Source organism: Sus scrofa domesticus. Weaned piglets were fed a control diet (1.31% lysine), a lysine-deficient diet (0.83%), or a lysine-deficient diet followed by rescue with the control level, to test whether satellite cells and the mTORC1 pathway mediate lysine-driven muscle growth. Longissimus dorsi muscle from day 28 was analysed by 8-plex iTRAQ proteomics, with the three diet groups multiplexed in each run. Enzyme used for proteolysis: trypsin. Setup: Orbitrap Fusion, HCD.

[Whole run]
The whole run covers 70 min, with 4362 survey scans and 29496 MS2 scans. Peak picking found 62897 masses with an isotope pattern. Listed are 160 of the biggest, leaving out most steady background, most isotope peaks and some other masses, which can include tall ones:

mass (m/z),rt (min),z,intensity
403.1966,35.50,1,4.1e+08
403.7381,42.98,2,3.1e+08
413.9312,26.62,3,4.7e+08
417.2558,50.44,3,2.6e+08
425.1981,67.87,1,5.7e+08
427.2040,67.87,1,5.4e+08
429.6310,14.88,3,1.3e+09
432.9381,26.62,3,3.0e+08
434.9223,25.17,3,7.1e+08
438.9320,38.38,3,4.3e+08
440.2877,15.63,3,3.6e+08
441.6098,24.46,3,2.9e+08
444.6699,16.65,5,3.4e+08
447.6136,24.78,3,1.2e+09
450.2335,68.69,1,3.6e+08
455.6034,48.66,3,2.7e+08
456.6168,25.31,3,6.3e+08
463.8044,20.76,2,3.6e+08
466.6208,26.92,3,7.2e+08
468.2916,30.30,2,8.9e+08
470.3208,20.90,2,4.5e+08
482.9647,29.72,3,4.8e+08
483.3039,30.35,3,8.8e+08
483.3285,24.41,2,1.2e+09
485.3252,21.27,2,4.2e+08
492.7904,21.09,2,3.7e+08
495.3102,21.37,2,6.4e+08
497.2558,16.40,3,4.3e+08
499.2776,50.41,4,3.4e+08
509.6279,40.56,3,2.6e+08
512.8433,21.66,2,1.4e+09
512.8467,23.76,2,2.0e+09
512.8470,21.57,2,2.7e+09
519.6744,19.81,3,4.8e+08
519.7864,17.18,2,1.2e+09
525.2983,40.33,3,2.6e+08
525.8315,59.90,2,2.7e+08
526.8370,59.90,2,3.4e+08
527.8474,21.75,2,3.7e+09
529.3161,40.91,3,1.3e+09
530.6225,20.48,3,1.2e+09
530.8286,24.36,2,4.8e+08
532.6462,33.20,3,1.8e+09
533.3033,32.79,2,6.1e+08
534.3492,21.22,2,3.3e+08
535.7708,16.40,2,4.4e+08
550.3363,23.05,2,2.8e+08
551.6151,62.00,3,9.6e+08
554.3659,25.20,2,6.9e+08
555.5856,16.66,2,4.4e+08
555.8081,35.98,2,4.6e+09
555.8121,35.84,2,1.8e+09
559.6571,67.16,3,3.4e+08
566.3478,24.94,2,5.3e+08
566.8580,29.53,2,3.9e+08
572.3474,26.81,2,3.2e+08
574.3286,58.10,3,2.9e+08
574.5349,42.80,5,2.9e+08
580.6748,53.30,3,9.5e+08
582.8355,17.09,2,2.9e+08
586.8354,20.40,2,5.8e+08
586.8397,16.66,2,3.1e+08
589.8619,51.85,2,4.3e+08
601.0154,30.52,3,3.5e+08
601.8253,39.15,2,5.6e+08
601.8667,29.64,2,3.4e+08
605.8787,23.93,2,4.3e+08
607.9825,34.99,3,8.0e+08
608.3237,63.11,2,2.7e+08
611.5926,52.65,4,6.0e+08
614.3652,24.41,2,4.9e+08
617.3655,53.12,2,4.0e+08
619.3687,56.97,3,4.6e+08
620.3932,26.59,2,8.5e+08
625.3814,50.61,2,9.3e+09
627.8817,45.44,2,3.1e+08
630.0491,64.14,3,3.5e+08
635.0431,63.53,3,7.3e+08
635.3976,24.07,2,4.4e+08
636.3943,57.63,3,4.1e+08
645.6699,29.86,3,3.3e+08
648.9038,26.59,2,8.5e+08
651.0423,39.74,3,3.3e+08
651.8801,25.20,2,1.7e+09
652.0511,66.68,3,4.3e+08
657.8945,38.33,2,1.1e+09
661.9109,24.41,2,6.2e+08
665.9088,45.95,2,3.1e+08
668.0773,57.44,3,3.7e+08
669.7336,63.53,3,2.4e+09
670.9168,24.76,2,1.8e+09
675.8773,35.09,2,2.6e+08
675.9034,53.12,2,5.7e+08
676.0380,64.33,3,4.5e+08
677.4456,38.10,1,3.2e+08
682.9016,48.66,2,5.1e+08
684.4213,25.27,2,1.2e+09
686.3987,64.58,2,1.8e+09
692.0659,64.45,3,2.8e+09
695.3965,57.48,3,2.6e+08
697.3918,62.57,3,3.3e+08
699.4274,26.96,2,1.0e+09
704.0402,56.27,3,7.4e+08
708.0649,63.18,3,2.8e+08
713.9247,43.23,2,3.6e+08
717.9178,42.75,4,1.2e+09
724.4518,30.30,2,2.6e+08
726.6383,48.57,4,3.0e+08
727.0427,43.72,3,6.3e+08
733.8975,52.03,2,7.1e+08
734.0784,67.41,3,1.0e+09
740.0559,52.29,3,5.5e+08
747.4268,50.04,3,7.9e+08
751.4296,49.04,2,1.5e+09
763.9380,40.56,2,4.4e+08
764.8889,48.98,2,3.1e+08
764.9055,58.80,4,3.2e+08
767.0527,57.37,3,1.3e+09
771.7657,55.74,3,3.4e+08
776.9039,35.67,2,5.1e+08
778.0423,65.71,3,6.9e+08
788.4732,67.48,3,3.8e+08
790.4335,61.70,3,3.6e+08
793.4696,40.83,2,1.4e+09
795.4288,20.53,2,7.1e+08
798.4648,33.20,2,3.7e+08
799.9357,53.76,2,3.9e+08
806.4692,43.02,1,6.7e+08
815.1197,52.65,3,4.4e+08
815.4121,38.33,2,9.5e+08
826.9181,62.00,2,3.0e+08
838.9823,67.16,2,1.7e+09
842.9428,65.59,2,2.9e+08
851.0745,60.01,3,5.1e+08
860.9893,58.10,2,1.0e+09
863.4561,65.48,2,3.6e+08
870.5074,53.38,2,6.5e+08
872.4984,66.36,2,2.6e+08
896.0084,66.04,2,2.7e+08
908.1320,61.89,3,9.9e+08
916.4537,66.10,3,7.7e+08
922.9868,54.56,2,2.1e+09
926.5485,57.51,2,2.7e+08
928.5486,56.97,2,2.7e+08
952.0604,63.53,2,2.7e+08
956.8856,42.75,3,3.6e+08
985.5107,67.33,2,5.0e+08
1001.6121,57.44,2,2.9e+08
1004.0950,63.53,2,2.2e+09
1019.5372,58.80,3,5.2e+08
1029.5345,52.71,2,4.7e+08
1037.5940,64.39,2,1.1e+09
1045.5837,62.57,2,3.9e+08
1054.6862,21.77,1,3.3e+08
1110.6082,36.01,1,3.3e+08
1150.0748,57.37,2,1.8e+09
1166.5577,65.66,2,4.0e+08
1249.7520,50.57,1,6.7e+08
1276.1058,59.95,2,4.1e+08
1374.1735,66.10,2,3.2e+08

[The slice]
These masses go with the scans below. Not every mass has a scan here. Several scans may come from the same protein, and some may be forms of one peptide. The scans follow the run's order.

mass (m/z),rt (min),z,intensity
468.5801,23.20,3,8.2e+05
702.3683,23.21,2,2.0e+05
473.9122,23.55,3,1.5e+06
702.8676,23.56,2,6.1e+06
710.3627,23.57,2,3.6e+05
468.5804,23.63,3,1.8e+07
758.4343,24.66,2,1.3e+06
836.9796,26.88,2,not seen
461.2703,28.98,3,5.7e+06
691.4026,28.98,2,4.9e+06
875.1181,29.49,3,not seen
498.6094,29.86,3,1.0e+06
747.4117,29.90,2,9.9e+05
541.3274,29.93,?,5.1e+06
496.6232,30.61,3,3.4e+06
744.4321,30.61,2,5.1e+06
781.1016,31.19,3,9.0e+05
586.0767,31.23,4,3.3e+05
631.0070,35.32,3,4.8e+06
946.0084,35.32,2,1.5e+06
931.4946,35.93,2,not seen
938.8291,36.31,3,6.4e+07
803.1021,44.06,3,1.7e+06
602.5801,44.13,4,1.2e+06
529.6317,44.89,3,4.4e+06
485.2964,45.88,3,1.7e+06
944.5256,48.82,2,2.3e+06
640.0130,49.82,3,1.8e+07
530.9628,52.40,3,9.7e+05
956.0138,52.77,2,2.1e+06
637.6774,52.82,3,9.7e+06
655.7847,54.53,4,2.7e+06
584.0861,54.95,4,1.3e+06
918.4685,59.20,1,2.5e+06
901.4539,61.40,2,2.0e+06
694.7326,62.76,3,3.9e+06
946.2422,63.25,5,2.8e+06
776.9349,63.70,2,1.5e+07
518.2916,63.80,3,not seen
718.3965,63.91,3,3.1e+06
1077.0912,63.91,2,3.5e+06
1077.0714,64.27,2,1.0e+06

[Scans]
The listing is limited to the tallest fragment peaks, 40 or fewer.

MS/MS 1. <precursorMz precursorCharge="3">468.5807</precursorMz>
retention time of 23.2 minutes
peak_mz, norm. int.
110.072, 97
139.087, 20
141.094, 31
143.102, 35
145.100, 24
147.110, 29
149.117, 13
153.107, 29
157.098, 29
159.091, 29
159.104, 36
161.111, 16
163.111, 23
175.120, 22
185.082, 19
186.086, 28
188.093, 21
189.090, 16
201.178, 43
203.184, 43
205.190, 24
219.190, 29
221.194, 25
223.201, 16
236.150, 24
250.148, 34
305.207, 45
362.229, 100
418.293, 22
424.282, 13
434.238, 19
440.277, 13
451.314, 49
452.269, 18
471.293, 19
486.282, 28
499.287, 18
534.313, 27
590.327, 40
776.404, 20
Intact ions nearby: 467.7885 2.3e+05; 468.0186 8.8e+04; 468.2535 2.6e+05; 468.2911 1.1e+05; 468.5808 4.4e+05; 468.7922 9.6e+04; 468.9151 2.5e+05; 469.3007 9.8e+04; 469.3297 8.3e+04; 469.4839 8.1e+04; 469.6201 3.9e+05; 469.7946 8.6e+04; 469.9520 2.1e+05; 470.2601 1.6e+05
Call: [iTRAQ8plex]-GHEWGVTTGR
Assignment confidence: 99%
Assignments: 110.072 (immonium H), 159.091 (immonium W), 175.120 (y1), 250.148 (b2++), 362.229 (b1), 434.238 (y4), 471.293 (a2), 499.287 (b2), 590.327 (y6), 776.404 (y7)

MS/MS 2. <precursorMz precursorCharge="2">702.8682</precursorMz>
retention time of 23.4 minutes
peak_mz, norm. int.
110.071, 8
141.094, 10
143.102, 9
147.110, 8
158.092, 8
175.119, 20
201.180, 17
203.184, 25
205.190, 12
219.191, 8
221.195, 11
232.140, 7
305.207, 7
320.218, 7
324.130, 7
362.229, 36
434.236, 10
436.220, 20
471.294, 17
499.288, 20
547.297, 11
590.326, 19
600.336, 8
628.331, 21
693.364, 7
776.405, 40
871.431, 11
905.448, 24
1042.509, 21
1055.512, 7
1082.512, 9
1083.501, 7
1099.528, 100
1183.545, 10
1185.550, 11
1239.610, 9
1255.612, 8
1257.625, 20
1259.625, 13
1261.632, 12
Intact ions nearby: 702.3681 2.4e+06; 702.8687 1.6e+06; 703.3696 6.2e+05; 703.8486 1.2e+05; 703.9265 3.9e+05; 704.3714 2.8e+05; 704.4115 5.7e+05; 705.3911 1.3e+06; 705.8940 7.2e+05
Call: [iTRAQ8plex]-GHEWGVTTGR picked at isotope +1
Assignment confidence: 99%
Assignments: 110.071 (immonium H), 158.092 (y1-NH3), 175.119 (y1), 232.140 (y2), 362.229 (b1), 434.236 (y4), 436.220 (b5++), 471.294 (a2), 499.288 (b2), 590.326 (y6), 600.336 (a3), 628.331 (b3), 693.364 (prec-H2O++), 776.405 (y7), 871.431 (b5), 905.448 (y8), 1042.509 (y9)

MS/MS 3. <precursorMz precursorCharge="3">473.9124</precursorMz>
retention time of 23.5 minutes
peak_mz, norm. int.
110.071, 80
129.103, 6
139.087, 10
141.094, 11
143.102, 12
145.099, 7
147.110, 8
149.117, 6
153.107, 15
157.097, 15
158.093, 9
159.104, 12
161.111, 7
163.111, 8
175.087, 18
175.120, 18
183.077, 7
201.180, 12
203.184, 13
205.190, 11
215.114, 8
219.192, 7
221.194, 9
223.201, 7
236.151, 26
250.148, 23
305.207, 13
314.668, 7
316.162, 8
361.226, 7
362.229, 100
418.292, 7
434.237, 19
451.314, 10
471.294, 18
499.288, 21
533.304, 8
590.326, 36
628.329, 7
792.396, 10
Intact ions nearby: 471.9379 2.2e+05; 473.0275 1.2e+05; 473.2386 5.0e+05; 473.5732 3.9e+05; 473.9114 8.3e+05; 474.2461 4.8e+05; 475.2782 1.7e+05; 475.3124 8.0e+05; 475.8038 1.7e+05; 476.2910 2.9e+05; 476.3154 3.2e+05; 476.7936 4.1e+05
Against scan 1, the neutral mass is about 16.00 Da heavier. Shared peaks include scan 1's b1, b2, b2++, y1, y4 and y6. Shifted by that mass: that scan's y7 to 792.396.
Call: [iTRAQ8plex]-GHEW[Oxidation]GVTTGR
Assignment confidence: 90%
Assignments: 110.071 (immonium H), 129.103 (int GV-CO), 157.097 (int GV), 158.093 (y1-NH3), 175.120 (y1), 215.114 (y2-NH3), 250.148 (b2++), 314.668 (b3++), 316.162 (y3-NH3), 362.229 (b1), 434.237 (y4), 471.294 (a2), 499.288 (b2), 533.304 (y5), 590.326 (y6), 628.329 (b3), 792.396 (y7)

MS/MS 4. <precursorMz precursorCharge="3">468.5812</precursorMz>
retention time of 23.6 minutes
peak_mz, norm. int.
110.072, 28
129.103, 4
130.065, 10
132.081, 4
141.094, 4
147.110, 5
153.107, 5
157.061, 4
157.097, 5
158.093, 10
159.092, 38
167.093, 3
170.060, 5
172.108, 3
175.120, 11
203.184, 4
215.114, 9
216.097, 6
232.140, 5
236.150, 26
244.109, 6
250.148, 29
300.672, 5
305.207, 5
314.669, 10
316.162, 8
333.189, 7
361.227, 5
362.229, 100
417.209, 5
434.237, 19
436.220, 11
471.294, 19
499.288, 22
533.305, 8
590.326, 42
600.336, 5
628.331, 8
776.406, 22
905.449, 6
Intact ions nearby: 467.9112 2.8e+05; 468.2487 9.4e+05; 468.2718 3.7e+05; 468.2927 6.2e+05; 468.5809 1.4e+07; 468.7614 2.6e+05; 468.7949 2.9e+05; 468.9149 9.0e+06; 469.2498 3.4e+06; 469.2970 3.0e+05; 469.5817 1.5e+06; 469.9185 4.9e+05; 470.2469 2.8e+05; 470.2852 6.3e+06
Same precursor as scan 1 and at about the same time. Shared peaks include that scan's b1, b2, b2++, y1, y4, y6 and y7.
Call: [iTRAQ8plex]-GHEWGVTTGR
Assignment confidence: 99%
Assignments: 110.072 (immonium H), 129.103 (int GV-CO), 157.097 (int GV), 158.093 (y1-NH3), 159.092 (immonium W), 175.120 (y1), 215.114 (y2-NH3), 232.140 (y2), 244.109 (int WG), 250.148 (b2++), 314.669 (b3++), 316.162 (y3-NH3), 333.189 (y3), 362.229 (b1), 417.209 (y4-NH3), 434.237 (y4), 436.220 (b5++), 471.294 (a2), 499.288 (b2), 533.305 (y5), 590.326 (y6), 600.336 (a3), 628.331 (b3), 776.406 (y7), 905.449 (y8)

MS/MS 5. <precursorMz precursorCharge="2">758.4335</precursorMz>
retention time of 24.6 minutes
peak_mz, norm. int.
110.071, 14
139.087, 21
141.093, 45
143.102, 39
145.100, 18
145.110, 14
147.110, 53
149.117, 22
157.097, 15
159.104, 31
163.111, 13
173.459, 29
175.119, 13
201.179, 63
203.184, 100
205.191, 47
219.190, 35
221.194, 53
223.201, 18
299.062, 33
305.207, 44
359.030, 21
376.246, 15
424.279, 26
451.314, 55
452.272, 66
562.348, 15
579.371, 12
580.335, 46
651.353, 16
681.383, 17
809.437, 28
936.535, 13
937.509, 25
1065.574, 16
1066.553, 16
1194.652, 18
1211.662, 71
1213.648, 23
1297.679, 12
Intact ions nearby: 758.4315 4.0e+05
Call: [iTRAQ8plex]-FQTQQQK[iTRAQ8plex]
Assignment confidence: 99%
Assignments: 305.207 (cleaved tag), 424.279 (a1), 451.314 (y1), 452.272 (b1), 562.348 (y2-NH3), 579.371 (y2), 580.335 (b2), 681.383 (b3), 809.437 (b4), 936.535 (y5)

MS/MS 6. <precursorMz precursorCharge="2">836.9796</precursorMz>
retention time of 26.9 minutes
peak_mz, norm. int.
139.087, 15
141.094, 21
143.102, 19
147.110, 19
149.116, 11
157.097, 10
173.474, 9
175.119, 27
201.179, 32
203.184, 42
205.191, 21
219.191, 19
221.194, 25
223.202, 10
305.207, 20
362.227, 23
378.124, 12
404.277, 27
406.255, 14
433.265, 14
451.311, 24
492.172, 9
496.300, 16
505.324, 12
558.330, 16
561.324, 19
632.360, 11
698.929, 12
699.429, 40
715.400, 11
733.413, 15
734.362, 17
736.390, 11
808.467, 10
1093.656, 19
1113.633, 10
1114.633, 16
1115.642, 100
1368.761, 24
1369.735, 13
Call: [iTRAQ8plex]-GAQATLSSTTK[iTRAQ8plex]
Assignment confidence: 90%
Assignments: 305.207 (cleaved tag), 362.227 (b1), 433.265 (b2), 451.311 (y1), 561.324 (b3), 632.360 (b4), 715.400 (b5-H2O), 733.413 (b5)

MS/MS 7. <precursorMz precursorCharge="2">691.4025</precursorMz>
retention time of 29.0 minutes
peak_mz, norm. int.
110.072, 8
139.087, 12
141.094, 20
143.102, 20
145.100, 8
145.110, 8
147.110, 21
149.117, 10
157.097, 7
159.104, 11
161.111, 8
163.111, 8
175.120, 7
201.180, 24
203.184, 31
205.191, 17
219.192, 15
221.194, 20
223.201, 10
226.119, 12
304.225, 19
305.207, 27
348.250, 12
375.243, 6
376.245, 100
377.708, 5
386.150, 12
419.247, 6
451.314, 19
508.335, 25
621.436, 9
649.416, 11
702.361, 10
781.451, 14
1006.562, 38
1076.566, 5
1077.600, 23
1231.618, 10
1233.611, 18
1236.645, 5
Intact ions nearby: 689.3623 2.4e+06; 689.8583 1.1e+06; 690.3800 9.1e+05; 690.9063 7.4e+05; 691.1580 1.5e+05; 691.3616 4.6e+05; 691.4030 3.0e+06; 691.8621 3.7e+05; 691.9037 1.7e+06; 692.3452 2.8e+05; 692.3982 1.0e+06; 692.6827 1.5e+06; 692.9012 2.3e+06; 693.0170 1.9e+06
Call: [iTRAQ8plex]-APQC[Carbamidomethyl]LGK[iTRAQ8plex]
Assignment confidence: 99%
Assignments: 348.250 (a1), 376.245 (b1), 386.150 (int PQC[Carbamidomethyl]), 451.314 (y1), 508.335 (y2), 781.451 (y4), 1006.562 (y6)

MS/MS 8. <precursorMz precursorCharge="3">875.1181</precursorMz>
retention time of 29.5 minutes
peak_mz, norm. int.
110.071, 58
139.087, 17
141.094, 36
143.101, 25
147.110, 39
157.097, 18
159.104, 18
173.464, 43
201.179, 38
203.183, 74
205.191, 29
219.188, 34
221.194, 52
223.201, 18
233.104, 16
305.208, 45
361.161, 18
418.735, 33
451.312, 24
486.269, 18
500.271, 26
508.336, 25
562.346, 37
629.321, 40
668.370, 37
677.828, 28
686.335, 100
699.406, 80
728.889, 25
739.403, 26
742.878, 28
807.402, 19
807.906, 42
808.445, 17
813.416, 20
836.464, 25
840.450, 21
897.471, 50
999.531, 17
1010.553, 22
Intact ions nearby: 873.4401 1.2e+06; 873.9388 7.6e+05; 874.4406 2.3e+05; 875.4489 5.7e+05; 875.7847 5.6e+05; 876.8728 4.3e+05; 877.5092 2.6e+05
Call: [iTRAQ8plex]-TGVHHYSGNNIELGTAC[Carbamidomethyl]GK[iTRAQ8plex]
Assignment confidence: 99%
Assignments: 110.071 (immonium H), 157.097 (int GV), 418.735 (b5++), 451.312 (y1), 500.271 (b6++), 508.336 (y2), 562.346 (b3), 629.321 (b9++), 668.370 (y3), 677.828 (b10-NH3++), 686.335 (b10++), 699.406 (b4), 739.403 (y4), 742.878 (b11++), 807.402 (b12++), 836.464 (b5), 840.450 (y5), 897.471 (y6), 999.531 (b6), 1010.553 (y7)

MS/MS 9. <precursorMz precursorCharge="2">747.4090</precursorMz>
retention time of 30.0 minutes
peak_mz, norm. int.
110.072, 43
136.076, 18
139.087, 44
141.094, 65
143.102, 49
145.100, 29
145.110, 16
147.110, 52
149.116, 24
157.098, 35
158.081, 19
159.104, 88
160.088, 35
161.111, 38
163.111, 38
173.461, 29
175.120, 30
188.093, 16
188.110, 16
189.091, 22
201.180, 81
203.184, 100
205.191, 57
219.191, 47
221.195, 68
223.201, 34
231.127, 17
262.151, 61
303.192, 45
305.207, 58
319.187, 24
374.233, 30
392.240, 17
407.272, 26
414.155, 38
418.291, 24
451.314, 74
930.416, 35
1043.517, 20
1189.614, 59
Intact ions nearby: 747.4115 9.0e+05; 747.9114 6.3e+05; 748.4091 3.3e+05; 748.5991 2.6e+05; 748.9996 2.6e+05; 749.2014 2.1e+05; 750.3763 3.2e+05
Call: [iTRAQ8plex]-STC[Carbamidomethyl]YGGIK[iTRAQ8plex]
Assignment confidence: 90%
Assignments: 136.076 (immonium Y), 392.240 (b1), 451.314 (y1), 930.416 (b6), 1043.517 (b7)

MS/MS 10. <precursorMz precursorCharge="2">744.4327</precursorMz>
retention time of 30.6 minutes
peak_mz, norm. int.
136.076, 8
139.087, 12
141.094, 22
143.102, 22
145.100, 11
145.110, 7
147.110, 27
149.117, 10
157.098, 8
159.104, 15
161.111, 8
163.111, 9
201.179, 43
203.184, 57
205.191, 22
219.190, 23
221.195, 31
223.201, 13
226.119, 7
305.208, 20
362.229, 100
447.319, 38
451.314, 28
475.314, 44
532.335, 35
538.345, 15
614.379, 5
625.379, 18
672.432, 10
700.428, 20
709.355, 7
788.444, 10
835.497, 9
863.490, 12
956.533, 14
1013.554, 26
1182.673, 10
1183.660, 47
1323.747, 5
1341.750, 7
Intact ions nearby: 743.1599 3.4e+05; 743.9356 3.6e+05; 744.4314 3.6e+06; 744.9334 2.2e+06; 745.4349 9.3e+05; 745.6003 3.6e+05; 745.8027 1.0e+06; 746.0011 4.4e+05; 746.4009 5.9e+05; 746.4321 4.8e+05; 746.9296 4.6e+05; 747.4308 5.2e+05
Call: [iTRAQ8plex]-GIGPAYSSK[iTRAQ8plex]
Assignment confidence: 99%
Assignments: 136.076 (immonium Y), 226.119 (int GPA), 362.229 (b1), 447.319 (a2), 451.314 (y1), 475.314 (b2), 532.335 (b3), 538.345 (y2), 625.379 (y3), 672.432 (a5), 700.428 (b5), 788.444 (y4), 835.497 (a6), 863.490 (b6), 956.533 (y6), 1013.554 (y7)

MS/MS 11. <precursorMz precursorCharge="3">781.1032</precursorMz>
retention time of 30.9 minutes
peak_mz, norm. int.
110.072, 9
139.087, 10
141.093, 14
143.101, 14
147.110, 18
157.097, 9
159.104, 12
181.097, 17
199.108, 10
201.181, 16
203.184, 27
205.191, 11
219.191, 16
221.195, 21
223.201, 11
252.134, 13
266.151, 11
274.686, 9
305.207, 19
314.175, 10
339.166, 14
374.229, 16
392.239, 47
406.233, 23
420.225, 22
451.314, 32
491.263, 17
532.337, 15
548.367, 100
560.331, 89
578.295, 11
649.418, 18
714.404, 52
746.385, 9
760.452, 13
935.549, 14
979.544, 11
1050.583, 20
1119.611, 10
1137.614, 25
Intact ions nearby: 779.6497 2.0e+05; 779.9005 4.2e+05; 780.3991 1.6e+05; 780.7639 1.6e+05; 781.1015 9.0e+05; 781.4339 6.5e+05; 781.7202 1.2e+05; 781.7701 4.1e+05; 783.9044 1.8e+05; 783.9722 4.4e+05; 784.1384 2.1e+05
Call: [iTRAQ8plex]-SPAPGPPAASPTASAQTPK[iTRAQ8plex]
Assignment confidence: 99%
Assignments: 181.097 (int PT-H2O), 199.108 (int PT), 252.134 (int PGP), 266.151 (int PAP), 274.686 (y2++), 392.239 (b1), 420.225 (int PAPGP), 451.314 (y1), 532.337 (a3), 548.367 (y2), 560.331 (b3), 649.418 (y3), 714.404 (b5), 760.452 (y4-NH3), 935.549 (y6), 979.544 (b8), 1050.583 (b9), 1119.611 (b10-H2O), 1137.614 (b10)

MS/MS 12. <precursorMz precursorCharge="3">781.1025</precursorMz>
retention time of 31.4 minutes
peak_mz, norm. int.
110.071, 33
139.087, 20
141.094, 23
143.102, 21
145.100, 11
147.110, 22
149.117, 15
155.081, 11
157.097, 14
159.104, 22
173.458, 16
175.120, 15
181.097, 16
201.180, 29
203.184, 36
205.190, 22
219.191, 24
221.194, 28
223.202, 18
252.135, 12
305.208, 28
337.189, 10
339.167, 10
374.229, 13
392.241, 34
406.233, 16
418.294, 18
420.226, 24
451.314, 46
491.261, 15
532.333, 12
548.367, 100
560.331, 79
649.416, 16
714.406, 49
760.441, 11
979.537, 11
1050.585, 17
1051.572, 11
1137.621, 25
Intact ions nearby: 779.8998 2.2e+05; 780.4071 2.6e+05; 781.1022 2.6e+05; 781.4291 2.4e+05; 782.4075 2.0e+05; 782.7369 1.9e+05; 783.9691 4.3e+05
The same precursor as scan 11 and at about the same time. Recurring here: that scan's b3, b5, b8, b9, b10, y1, y2 and y3.
Call: [iTRAQ8plex]-SPAPGPPAASPTASAQTPK[iTRAQ8plex]
Assignment confidence: 99%
Assignments: 155.081 (int PG), 252.135 (int PGP), 392.241 (b1), 451.314 (y1), 491.261 (int PGPPAA), 532.333 (a3), 548.367 (y2), 560.331 (b3), 649.416 (y3), 714.406 (b5), 760.441 (y4-NH3), 979.537 (b8), 1050.585 (b9), 1137.621 (b10)

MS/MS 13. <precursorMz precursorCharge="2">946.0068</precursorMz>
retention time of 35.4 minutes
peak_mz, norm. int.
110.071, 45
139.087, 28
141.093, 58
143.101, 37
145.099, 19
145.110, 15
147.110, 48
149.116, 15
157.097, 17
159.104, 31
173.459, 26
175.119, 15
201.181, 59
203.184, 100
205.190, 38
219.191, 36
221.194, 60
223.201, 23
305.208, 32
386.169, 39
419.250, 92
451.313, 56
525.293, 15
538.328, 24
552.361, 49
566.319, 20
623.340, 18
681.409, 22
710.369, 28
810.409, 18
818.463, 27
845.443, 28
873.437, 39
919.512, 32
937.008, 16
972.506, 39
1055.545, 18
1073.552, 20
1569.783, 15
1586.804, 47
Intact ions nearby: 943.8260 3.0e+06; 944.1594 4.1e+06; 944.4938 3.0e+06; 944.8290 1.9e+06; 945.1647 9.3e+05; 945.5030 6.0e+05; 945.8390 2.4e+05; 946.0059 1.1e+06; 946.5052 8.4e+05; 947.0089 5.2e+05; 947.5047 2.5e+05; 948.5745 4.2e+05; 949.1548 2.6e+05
Call: [iTRAQ8plex]-NFGSYVTHETK[iTRAQ8plex]
Assignment confidence: 99%
Assignments: 110.071 (immonium H), 305.208 (cleaved tag), 419.250 (b1), 451.313 (y1), 538.328 (a2), 552.361 (y2), 566.319 (b2), 623.340 (b3), 681.409 (y3), 710.369 (b4), 818.463 (y4), 845.443 (a5), 873.437 (b5), 919.512 (y5), 937.008 (prec-H2O++), 972.506 (b6), 1055.545 (b7-H2O), 1073.552 (b7)

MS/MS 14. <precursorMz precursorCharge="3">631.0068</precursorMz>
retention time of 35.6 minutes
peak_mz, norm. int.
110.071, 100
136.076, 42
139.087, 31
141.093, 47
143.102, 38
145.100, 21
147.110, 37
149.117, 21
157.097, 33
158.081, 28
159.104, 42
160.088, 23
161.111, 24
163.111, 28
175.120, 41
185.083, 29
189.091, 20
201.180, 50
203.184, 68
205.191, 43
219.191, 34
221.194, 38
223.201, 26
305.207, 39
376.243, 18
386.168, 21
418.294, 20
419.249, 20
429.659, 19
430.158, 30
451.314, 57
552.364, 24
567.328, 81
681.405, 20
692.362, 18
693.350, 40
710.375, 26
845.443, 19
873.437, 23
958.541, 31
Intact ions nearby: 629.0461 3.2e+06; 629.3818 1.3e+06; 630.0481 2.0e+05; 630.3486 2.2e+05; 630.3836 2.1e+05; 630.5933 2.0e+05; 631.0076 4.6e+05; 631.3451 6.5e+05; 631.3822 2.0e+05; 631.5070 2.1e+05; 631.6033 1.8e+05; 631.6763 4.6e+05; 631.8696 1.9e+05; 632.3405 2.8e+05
Same neutral mass as scan 13, in a different charge state and at about the same time. The peaks in common include scan 13's b4, b5, y1, y2 and y3.
Call: [iTRAQ8plex]-NFGSYVTHETK[iTRAQ8plex]
Assignment confidence: 99%
Assignments: 110.071 (immonium H), 136.076 (immonium Y), 451.314 (y1), 552.364 (y2), 681.405 (y3), 692.362 (b4-H2O), 693.350 (b4-NH3), 710.375 (b4), 845.443 (a5), 873.437 (b5)

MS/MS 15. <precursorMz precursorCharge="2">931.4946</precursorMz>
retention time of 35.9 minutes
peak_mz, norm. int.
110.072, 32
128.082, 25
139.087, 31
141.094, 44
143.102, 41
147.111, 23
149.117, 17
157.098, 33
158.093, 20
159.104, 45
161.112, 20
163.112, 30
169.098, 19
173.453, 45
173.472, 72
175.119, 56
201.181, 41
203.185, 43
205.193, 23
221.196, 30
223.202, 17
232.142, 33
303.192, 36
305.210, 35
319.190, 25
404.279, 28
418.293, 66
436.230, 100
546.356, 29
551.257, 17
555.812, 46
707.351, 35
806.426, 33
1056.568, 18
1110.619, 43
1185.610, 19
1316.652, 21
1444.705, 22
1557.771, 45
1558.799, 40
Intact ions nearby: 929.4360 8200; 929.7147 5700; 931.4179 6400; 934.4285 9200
Call: [iTRAQ8plex]-LQMEQQQQLQQR
Assignment confidence: 75%
Lower-ranked matches: anything else (confidence 25%)
Assignments: 158.093 (y1-NH3), 175.119 (y1), 418.293 (b1), 546.356 (b2), 806.426 (b4), 1056.568 (y8), 1185.610 (y9), 1316.652 (y10), 1444.705 (y11)

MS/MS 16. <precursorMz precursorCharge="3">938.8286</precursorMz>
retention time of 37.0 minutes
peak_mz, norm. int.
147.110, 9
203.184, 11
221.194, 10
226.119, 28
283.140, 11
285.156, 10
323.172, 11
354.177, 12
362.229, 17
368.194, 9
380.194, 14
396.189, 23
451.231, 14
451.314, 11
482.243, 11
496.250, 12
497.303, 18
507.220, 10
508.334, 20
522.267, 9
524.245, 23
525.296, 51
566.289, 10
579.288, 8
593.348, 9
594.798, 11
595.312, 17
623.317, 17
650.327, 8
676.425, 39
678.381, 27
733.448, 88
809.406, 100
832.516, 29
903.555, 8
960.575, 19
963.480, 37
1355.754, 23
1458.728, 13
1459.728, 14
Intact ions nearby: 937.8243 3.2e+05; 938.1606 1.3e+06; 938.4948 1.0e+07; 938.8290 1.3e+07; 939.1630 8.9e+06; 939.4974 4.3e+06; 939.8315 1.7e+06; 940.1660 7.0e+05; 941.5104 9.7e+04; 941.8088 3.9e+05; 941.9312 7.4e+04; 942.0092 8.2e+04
Call: no peptide assigned

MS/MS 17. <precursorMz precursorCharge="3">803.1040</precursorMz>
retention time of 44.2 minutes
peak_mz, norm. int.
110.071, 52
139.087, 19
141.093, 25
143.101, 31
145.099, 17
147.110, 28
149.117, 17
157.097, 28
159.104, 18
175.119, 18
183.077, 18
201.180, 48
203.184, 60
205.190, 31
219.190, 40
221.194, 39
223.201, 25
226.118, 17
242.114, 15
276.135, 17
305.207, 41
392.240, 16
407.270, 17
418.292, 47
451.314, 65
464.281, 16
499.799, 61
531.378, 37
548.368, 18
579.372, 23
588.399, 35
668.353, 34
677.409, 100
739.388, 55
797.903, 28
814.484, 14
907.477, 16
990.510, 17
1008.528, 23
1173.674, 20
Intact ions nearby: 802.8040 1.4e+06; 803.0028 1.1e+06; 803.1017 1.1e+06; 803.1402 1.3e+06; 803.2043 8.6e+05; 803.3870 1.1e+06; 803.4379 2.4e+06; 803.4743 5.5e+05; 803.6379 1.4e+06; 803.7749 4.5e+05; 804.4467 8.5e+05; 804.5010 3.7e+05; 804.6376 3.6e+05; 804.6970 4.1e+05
Call: [iTRAQ8plex]-SFEAPATINSASLHPEK[iTRAQ8plex]
Assignment confidence: 99%
Assignments: 110.071 (immonium H), 392.240 (b1), 451.314 (y1), 464.281 (y5++), 668.353 (b3), 677.409 (y3), 739.388 (b4), 814.484 (y4), 907.477 (b6), 990.510 (b7-H2O), 1008.528 (b7)

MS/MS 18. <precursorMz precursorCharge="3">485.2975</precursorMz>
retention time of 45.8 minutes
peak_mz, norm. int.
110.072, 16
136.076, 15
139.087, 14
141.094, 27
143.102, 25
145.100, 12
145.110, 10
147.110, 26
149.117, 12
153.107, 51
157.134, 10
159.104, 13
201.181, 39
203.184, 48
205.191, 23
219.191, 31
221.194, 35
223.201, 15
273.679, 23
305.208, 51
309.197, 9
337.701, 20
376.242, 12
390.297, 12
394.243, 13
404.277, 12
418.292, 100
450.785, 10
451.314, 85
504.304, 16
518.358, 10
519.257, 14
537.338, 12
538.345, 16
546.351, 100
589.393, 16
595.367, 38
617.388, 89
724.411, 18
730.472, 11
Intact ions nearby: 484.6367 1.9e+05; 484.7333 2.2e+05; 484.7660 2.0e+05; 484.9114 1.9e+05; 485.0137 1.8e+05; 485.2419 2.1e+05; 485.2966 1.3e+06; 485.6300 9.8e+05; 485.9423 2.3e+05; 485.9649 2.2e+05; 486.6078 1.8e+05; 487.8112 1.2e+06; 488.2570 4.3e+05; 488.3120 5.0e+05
Call: [iTRAQ8plex]-LQALEGSK[iTRAQ8plex]
Assignment confidence: 99%
Assignments: 305.208 (cleaved tag), 390.297 (a1), 418.292 (b1), 451.314 (y1), 518.358 (a2), 538.345 (y2), 546.351 (b2), 589.393 (a3), 595.367 (y3), 617.388 (b3), 724.411 (y4), 730.472 (b4)

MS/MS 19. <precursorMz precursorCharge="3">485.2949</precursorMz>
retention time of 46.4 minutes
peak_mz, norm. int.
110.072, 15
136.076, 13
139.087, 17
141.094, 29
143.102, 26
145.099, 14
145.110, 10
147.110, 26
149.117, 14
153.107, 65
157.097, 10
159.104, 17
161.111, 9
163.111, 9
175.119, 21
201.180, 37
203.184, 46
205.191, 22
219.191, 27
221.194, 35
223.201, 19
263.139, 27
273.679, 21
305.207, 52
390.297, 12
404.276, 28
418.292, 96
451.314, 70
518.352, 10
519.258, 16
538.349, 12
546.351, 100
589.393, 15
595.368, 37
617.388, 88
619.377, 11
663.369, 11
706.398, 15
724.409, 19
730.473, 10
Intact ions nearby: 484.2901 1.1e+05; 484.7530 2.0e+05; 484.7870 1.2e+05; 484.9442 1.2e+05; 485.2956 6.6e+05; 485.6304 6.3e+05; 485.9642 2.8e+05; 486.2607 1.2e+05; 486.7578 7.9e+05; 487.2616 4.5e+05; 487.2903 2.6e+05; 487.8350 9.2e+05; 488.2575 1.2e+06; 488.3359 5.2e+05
The same precursor as scan 18. The peaks in common include that scan's b1, b2, b3, b4, y1, y2, y3 and y4.
Call: [iTRAQ8plex]-LQALEGSK[iTRAQ8plex]
Assignment confidence: 99%
Assignments: 390.297 (a1), 418.292 (b1), 451.314 (y1), 518.352 (a2), 538.349 (y2), 546.351 (b2), 589.393 (a3), 595.368 (y3), 617.388 (b3), 706.398 (y4-H2O), 724.409 (y4), 730.473 (b4)

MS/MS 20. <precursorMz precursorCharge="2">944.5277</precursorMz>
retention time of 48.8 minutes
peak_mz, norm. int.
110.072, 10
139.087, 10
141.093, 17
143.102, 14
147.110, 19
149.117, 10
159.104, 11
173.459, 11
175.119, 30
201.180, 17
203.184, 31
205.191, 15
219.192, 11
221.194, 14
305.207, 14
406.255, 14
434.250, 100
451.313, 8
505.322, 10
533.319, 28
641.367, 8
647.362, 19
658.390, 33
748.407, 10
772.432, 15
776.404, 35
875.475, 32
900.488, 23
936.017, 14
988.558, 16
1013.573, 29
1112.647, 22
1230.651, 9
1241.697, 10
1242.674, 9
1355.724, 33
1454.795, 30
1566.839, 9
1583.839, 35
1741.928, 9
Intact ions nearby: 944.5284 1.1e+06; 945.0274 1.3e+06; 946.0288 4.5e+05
Call: [iTRAQ8plex]-EVNEVIQNPATITR
Assignment confidence: 99%
Assignments: 175.119 (y1), 406.255 (a1), 434.250 (b1), 505.322 (a2), 533.319 (b2), 641.367 (y6-NH3), 647.362 (b3), 658.390 (y6), 772.432 (y7), 776.404 (b4), 875.475 (b5), 900.488 (y8), 936.017 (prec-NH3++), 988.558 (b6), 1013.573 (y9), 1112.647 (y10), 1230.651 (b8), 1241.697 (y11), 1355.724 (y12), 1454.795 (y13)

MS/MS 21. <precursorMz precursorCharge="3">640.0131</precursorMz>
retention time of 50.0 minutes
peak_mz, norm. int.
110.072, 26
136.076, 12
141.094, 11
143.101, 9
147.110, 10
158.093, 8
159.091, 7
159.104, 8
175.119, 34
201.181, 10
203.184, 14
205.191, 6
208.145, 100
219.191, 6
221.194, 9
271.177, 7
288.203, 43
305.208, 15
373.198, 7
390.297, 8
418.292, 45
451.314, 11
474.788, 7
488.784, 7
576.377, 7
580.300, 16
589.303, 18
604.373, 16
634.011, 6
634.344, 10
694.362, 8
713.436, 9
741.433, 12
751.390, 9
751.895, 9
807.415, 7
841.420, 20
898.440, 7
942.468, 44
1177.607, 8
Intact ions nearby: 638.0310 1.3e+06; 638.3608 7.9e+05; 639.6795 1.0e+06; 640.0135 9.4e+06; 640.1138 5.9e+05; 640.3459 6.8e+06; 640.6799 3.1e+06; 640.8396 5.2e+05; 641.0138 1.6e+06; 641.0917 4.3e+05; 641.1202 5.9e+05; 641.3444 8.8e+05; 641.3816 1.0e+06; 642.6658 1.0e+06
Call: unknown

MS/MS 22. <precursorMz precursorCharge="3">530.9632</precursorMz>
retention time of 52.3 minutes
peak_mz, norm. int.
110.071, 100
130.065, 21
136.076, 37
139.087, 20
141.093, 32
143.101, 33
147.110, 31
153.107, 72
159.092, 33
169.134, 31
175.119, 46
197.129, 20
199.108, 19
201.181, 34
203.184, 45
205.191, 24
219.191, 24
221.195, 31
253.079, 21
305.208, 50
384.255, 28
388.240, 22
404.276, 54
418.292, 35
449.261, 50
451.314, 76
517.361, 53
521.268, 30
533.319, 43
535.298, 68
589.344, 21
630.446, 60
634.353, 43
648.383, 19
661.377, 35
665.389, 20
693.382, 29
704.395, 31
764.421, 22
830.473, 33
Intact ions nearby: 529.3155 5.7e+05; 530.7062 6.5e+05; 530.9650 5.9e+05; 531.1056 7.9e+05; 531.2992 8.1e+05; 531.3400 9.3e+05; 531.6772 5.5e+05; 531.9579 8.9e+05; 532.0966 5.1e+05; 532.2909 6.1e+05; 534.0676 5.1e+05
Call: [iTRAQ8plex]-TEIPEQFGPIR
Assignment confidence: 45%
Lower-ranked matches: anything else (confidence 55%)
Assignments: 175.119 (y1), 535.298 (b2), 589.344 (y5), 648.383 (b3)

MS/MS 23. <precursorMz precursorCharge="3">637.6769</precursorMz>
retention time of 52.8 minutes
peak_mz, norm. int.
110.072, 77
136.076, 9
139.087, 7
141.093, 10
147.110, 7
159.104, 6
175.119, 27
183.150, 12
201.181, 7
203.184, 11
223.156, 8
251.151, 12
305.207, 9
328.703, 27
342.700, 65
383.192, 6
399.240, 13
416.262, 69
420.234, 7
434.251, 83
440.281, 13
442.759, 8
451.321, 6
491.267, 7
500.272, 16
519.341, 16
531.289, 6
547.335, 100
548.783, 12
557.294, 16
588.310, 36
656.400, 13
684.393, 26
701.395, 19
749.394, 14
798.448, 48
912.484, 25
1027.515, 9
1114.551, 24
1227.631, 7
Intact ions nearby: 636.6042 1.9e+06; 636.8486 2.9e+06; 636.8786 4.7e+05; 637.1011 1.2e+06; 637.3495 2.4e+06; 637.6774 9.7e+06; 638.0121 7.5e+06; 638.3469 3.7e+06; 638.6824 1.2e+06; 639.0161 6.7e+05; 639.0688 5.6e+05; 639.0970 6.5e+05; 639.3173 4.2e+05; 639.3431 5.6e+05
Call: [iTRAQ8plex]-ELHLSDNPLGDAGLR
Assignment confidence: 99%
Assignments: 110.072 (immonium H), 175.119 (y1), 223.156 (int LH-CO), 251.151 (int LH), 342.700 (b3++), 383.192 (int PLGD), 399.240 (b4++), 416.262 (y4), 434.251 (b1), 442.759 (b5++), 491.267 (b6-H2O++), 500.272 (b6++), 519.341 (a2), 531.289 (y5), 547.335 (b2), 548.783 (b7-NH3++), 557.294 (b7++), 588.310 (y6), 656.400 (a3), 684.393 (b3), 701.395 (y7), 798.448 (y8), 912.484 (y9), 1027.515 (y10), 1114.551 (y11), 1227.631 (y12)

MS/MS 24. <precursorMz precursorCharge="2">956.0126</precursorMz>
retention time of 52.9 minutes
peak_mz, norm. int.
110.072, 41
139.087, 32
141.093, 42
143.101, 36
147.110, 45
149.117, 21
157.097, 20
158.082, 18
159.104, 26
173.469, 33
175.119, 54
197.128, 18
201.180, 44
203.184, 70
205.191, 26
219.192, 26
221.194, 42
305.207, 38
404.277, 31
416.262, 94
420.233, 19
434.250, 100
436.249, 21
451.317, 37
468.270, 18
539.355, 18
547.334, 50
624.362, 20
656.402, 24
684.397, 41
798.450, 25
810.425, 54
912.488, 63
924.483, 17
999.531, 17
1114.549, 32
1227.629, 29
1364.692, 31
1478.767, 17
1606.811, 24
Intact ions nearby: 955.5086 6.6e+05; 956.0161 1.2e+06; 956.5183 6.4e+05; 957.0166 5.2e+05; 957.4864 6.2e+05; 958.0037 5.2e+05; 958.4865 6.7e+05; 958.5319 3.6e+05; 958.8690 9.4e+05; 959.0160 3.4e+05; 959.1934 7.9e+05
The same neutral mass as scan 23, in a different charge state and at about the same time. Shared peaks include scan 23's b2, b3, y1, y4, y8, y9, y11 and y12.
Call: [iTRAQ8plex]-ELHLSDNPLGDAGLR
Assignment confidence: 99%
Assignments: 110.072 (immonium H), 175.119 (y1), 416.262 (y4), 434.250 (b1), 547.334 (b2), 656.402 (a3), 684.397 (b3), 798.450 (y8), 912.488 (y9), 999.531 (b6), 1114.549 (y11), 1227.629 (y12), 1364.692 (y13), 1606.811 (b13-NH3)

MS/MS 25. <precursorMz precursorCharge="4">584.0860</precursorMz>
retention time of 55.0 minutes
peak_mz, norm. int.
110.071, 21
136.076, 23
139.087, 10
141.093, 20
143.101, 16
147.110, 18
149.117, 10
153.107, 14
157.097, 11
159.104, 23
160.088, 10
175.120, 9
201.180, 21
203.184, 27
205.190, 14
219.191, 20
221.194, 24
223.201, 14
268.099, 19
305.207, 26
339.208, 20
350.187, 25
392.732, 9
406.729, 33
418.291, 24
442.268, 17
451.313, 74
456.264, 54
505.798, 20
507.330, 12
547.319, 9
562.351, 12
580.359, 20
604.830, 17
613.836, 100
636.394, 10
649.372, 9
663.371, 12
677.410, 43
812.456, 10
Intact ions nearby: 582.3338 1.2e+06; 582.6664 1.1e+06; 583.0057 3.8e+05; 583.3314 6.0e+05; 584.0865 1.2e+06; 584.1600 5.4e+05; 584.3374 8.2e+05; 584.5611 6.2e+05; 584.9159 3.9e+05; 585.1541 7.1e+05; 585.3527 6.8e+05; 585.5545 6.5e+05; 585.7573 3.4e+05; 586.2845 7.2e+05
Call: [iTRAQ8plex]-EAHGIVVTDVAFLPEK[iTRAQ8plex]
Assignment confidence: 99%
Assignments: 110.071 (immonium H), 339.208 (y3++), 350.187 (b4++), 406.729 (b5++), 451.313 (y1), 456.264 (b6++), 505.798 (b7++), 547.319 (b8-H2O++), 562.351 (y2-H2O), 580.359 (y2), 604.830 (b9-H2O++), 613.836 (b9++), 663.371 (b10++), 677.410 (y3), 812.456 (b5)

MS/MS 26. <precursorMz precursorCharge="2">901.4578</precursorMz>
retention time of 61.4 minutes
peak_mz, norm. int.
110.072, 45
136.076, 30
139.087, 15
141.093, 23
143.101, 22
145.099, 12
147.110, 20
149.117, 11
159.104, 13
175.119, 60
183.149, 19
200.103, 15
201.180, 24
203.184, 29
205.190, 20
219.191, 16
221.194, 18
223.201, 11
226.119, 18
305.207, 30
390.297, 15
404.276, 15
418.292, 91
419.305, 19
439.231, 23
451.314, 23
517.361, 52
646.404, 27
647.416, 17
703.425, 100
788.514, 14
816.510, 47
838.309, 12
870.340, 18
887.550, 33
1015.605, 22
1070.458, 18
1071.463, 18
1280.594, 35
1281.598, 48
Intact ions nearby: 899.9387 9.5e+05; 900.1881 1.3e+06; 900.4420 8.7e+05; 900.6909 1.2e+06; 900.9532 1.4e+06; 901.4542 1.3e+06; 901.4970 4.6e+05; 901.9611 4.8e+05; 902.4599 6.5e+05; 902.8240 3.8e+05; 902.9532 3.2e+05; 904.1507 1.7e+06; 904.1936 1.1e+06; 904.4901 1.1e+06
Call: [iTRAQ8plex]-NWDDVLTVDYTR picked at isotope +1
Assignment confidence: 25%
Lower-ranked matches: [iTRAQ8plex]-VLEGETARFC[Carbamidomethyl]C[Carbamidomethyl]R (confidence 15%); anything else (confidence 60%)
Assignments for the leading candidate: 136.076 (immonium Y), 175.119 (y1), 439.231 (y3)

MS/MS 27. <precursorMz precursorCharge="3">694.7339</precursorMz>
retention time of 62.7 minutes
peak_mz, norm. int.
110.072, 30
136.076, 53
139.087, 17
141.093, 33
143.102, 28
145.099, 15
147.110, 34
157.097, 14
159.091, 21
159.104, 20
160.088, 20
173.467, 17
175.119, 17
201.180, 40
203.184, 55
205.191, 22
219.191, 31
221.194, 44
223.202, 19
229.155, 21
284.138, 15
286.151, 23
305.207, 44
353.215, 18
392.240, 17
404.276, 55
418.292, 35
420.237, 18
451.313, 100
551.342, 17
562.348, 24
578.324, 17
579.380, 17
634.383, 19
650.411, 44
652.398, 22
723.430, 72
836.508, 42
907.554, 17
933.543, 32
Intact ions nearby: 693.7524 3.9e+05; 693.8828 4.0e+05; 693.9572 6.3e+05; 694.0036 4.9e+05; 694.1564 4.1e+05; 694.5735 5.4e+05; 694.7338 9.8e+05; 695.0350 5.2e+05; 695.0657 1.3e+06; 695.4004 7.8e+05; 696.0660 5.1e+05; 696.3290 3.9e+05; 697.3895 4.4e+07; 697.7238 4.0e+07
Call: [iTRAQ8plex]-VFTAIANQPWAQK[iTRAQ8plex]
Assignment confidence: 99%
Assignments: 159.091 (immonium W), 284.138 (int PW), 404.276 (b1), 451.313 (y1), 551.342 (b2), 562.348 (y2-NH3), 579.380 (y2), 634.383 (b3-H2O), 650.411 (y3), 652.398 (b3), 723.430 (b4), 836.508 (b5), 907.554 (b6), 933.543 (y5)

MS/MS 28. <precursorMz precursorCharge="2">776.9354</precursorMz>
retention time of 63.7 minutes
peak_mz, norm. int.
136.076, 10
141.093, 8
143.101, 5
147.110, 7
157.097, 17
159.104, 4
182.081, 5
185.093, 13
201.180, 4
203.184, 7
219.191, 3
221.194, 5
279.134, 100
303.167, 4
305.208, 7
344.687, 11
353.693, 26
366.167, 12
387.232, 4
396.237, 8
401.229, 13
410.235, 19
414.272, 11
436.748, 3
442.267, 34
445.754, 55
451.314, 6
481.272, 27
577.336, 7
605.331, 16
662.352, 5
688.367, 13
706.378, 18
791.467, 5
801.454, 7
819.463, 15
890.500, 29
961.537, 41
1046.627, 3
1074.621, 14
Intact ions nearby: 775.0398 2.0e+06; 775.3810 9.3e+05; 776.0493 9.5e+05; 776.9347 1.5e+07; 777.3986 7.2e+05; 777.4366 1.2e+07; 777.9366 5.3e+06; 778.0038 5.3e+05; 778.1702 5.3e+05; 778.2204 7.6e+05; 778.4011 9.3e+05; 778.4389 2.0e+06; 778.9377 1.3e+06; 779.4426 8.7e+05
Call: [iTRAQ8plex]-HYTIAALLSPY
Assignment confidence: 99%
Assignments: 136.076 (immonium Y), 157.097 (int SP-CO), 182.081 (y1), 185.093 (int SP), 279.134 (y2), 366.167 (y3), 414.272 (a1), 436.748 (b5-H2O++), 442.267 (b1), 445.754 (b5++), 481.272 (b6++), 577.336 (a2), 605.331 (b2), 688.367 (b3-H2O), 706.378 (b3), 791.467 (a4), 801.454 (b4-H2O), 819.463 (b4), 890.500 (b5), 961.537 (b6), 1046.627 (a7), 1074.621 (b7)

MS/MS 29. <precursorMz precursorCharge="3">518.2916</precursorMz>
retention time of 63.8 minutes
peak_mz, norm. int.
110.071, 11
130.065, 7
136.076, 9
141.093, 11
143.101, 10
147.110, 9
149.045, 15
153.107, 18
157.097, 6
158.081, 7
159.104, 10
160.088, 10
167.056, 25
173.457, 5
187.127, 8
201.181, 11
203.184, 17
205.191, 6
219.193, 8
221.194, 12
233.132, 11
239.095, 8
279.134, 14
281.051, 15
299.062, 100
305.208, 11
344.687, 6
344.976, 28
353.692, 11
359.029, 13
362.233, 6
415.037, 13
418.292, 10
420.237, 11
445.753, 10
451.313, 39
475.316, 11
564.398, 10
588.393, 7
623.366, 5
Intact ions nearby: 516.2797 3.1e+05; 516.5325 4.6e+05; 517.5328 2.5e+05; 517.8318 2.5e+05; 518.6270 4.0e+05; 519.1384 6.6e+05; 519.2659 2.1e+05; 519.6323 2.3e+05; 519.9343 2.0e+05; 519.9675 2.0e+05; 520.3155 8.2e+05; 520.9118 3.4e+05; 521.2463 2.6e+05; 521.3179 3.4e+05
Call: [iTRAQ8plex]-HYTIAALLSPY
Assignment confidence: 40%
Lower-ranked matches: [iTRAQ8plex]-GLC[Carbamidomethyl]EHSLK[iTRAQ8plex] picked at isotope +1 (confidence 5%); anything else (confidence 55%)
Assignments for the leading candidate: 110.071 (immonium H), 136.076 (immonium Y), 279.134 (y2), 344.687 (b3-H2O++), 353.692 (b3++), 445.753 (b5++)

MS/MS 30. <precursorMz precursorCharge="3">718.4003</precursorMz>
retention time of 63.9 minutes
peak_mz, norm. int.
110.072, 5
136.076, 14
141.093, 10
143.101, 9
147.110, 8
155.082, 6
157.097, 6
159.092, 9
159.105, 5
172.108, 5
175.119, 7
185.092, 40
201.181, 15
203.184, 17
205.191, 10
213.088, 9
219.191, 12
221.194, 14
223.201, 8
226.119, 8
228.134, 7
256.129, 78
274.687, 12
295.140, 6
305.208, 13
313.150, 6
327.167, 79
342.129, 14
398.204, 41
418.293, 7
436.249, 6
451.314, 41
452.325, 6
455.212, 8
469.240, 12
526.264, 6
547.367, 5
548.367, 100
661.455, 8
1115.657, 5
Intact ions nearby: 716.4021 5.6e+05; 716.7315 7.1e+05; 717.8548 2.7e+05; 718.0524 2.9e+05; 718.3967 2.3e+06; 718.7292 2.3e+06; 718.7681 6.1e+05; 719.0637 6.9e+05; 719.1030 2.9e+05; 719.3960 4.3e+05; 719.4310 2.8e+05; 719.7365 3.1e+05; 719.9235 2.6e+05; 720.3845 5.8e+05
Call: [Acetyl]-AAAAAAGPGASLSPDELLPK[iTRAQ8plex]
Assignment confidence: 90%
Assignments: 155.082 (int GP), 157.097 (a2), 185.092 (b2), 213.088 (int PD), 226.119 (int AGP), 228.134 (a3), 256.129 (b3), 274.687 (y2++), 313.150 (int PGAS), 327.167 (b4), 342.129 (int PDE), 398.204 (b5), 451.314 (y1), 455.212 (int PDEL), 469.240 (b6), 526.264 (b7), 548.367 (y2), 661.455 (y3), 1115.657 (y7)

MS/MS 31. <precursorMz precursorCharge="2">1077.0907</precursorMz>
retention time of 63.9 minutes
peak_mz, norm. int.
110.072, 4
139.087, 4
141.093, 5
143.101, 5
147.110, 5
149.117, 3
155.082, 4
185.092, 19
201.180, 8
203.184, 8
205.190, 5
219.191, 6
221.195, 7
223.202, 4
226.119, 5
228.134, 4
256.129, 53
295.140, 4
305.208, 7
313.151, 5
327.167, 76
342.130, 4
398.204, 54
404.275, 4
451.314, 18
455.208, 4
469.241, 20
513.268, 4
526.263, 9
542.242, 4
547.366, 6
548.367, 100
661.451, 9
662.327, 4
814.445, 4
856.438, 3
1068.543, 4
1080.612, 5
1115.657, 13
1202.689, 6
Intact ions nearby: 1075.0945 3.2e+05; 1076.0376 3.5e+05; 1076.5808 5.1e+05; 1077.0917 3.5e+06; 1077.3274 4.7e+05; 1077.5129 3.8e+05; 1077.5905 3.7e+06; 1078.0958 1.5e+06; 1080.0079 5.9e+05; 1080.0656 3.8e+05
Same neutral mass as scan 30, in a different charge state and at about the same time. The peaks in common include scan 30's b4, b5, b6, b7, y1, y2, y3 and y7.
Call: [Acetyl]-AAAAAAGPGASLSPDELLPK[iTRAQ8plex]
Assignment confidence: 99%
Assignments: 155.082 (int GP), 185.092 (b2), 226.119 (int AGP), 228.134 (a3), 256.129 (b3), 313.151 (int PGAS), 327.167 (b4), 342.130 (int PDE), 398.204 (b5), 451.314 (y1), 469.241 (b6), 513.268 (int PGASLS), 526.263 (b7), 548.367 (y2), 661.451 (y3), 662.327 (b9-H2O), 1115.657 (y7), 1202.689 (y8)

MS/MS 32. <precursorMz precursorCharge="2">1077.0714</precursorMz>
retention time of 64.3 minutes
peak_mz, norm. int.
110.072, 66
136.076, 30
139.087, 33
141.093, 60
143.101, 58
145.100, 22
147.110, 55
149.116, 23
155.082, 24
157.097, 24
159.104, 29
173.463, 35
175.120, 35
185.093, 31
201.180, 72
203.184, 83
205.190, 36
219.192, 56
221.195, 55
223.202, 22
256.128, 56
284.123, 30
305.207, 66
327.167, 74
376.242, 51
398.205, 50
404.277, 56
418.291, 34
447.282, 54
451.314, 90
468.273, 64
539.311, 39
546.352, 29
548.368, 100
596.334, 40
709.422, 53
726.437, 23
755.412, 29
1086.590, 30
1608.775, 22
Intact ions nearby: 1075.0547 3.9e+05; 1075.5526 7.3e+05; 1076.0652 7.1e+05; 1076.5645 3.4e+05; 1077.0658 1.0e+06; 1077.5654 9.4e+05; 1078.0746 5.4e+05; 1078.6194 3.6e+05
Same precursor as scan 31 and at about the same time. Shared peaks include that scan's b2, b3, b4, b5, y1 and y2.
Call: [Acetyl]-AAAAAAGPGASLSPDELLPK[iTRAQ8plex]
Assignment confidence: 90%
Assignments: 157.097 (a2), 185.093 (b2), 256.128 (b3), 327.167 (b4), 398.205 (b5), 451.314 (y1), 548.368 (y2)

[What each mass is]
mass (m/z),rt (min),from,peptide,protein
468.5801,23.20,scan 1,[iTRAQ8plex]-GHEWGVTTGR,ADSS1
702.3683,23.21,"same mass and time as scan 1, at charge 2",[iTRAQ8plex]-GHEWGVTTGR,ADSS1
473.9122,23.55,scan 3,[iTRAQ8plex]-GHEW[Oxidation]GVTTGR,ADSS1
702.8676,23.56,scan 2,[iTRAQ8plex]-GHEWGVTTGR picked at isotope +1,ADSS1
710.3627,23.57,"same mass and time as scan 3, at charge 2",[iTRAQ8plex]-GHEW[Oxidation]GVTTGR,ADSS1
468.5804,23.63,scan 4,[iTRAQ8plex]-GHEWGVTTGR,ADSS1
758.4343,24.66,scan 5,[iTRAQ8plex]-FQTQQQK[iTRAQ8plex],Prolactin regulatory element-binding protein (A0A480ZCW0)
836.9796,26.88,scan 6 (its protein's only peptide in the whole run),[iTRAQ8plex]-GAQATLSSTTK[iTRAQ8plex],FLII (rests on one peptide)
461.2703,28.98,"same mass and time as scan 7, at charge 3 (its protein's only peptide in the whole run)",[iTRAQ8plex]-APQC[Carbamidomethyl]LGK[iTRAQ8plex],Heterogeneous nuclear ribonucleoprotein U (A0A4X1T3W7) (rests on one peptide)
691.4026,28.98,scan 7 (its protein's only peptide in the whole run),[iTRAQ8plex]-APQC[Carbamidomethyl]LGK[iTRAQ8plex],Heterogeneous nuclear ribonucleoprotein U (A0A4X1T3W7) (rests on one peptide)
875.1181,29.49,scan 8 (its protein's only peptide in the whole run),[iTRAQ8plex]-TGVHHYSGNNIELGTAC[Carbamidomethyl]GK[iTRAQ8plex],RPL30 (rests on one peptide)
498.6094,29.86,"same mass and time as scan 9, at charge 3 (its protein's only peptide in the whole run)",[iTRAQ8plex]-STC[Carbamidomethyl]YGGIK[iTRAQ8plex],Fibrillin-2 (A0A8D1AIW6) (rests on one peptide)
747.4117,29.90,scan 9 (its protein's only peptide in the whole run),[iTRAQ8plex]-STC[Carbamidomethyl]YGGIK[iTRAQ8plex],Fibrillin-2 (A0A8D1AIW6) (rests on one peptide)
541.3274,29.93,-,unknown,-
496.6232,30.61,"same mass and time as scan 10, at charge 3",[iTRAQ8plex]-GIGPAYSSK[iTRAQ8plex],ADSS1
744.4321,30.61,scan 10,[iTRAQ8plex]-GIGPAYSSK[iTRAQ8plex],ADSS1
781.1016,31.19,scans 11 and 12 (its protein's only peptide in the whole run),[iTRAQ8plex]-SPAPGPPAASPTASAQTPK[iTRAQ8plex],Myb-binding protein 1A (A0A8D0RJE3) (rests on one peptide)
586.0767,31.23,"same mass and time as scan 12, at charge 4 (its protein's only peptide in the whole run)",[iTRAQ8plex]-SPAPGPPAASPTASAQTPK[iTRAQ8plex],Myb-binding protein 1A (A0A8D0RJE3) (rests on one peptide)
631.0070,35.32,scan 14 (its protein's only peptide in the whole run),[iTRAQ8plex]-NFGSYVTHETK[iTRAQ8plex],DYNLL2 (rests on one peptide)
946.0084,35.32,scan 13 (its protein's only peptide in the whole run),[iTRAQ8plex]-NFGSYVTHETK[iTRAQ8plex],DYNLL2 (rests on one peptide)
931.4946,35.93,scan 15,[iTRAQ8plex]-LQMEQQQQLQQR (uncertain),"TOMM22, if the peptide is right"
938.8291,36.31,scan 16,unknown,-
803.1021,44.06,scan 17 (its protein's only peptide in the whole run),[iTRAQ8plex]-SFEAPATINSASLHPEK[iTRAQ8plex],STRAP (rests on one peptide)
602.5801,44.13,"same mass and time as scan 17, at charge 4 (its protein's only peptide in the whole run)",[iTRAQ8plex]-SFEAPATINSASLHPEK[iTRAQ8plex],STRAP (rests on one peptide)
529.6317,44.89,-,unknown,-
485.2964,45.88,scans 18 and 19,[iTRAQ8plex]-LQALEGSK[iTRAQ8plex],RNH1
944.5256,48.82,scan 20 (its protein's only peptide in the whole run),[iTRAQ8plex]-EVNEVIQNPATITR,ARIH1 (rests on one peptide)
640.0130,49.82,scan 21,unknown,-
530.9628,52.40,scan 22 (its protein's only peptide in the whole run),[iTRAQ8plex]-TEIPEQFGPIR (only a guess),"EML1, if the peptide is right (rests on one peptide)"
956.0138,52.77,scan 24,[iTRAQ8plex]-ELHLSDNPLGDAGLR,RNH1
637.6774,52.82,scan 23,[iTRAQ8plex]-ELHLSDNPLGDAGLR,RNH1
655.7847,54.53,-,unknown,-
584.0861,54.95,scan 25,[iTRAQ8plex]-EAHGIVVTDVAFLPEK[iTRAQ8plex],Prolactin regulatory element-binding protein (A0A480ZCW0)
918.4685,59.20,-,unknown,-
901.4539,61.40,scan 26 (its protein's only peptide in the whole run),[iTRAQ8plex]-NWDDVLTVDYTR picked at isotope +1 (only a guess),"FLII, if the peptide is right (rests on one peptide)"
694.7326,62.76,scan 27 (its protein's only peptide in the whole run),[iTRAQ8plex]-VFTAIANQPWAQK[iTRAQ8plex],PSMD5 (rests on one peptide)
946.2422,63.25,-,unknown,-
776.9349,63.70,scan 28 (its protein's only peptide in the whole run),[iTRAQ8plex]-HYTIAALLSPY,TTR (rests on one peptide)
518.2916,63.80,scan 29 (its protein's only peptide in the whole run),[iTRAQ8plex]-HYTIAALLSPY (only a guess),"TTR, if the peptide is right (rests on one peptide)"
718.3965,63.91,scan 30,[Acetyl]-AAAAAAGPGASLSPDELLPK[iTRAQ8plex],TOMM22
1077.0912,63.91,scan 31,[Acetyl]-AAAAAAGPGASLSPDELLPK[iTRAQ8plex],TOMM22
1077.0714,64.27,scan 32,[Acetyl]-AAAAAAGPGASLSPDELLPK[iTRAQ8plex],TOMM22

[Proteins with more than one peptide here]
- Scans 1, 2, 3, 4 and 10: 2 peptides of Adenylosuccinate synthetase isozyme 1 (ADSS1, A4Z6H0). These scans cover residues 166-174 and 326-335 of its 457 residues.
- Scans 5 and 25: 2 peptides of Prolactin regulatory element-binding protein (A0A480ZCW0). These scans cover residues 188-194 and 434-449 of its 511 residues.
- Scans 18, 19, 23 and 24: 2 peptides of Ribonuclease inhibitor (RNH1, P10775). These scans cover residues 112-126 and 442-449 of its 456 residues.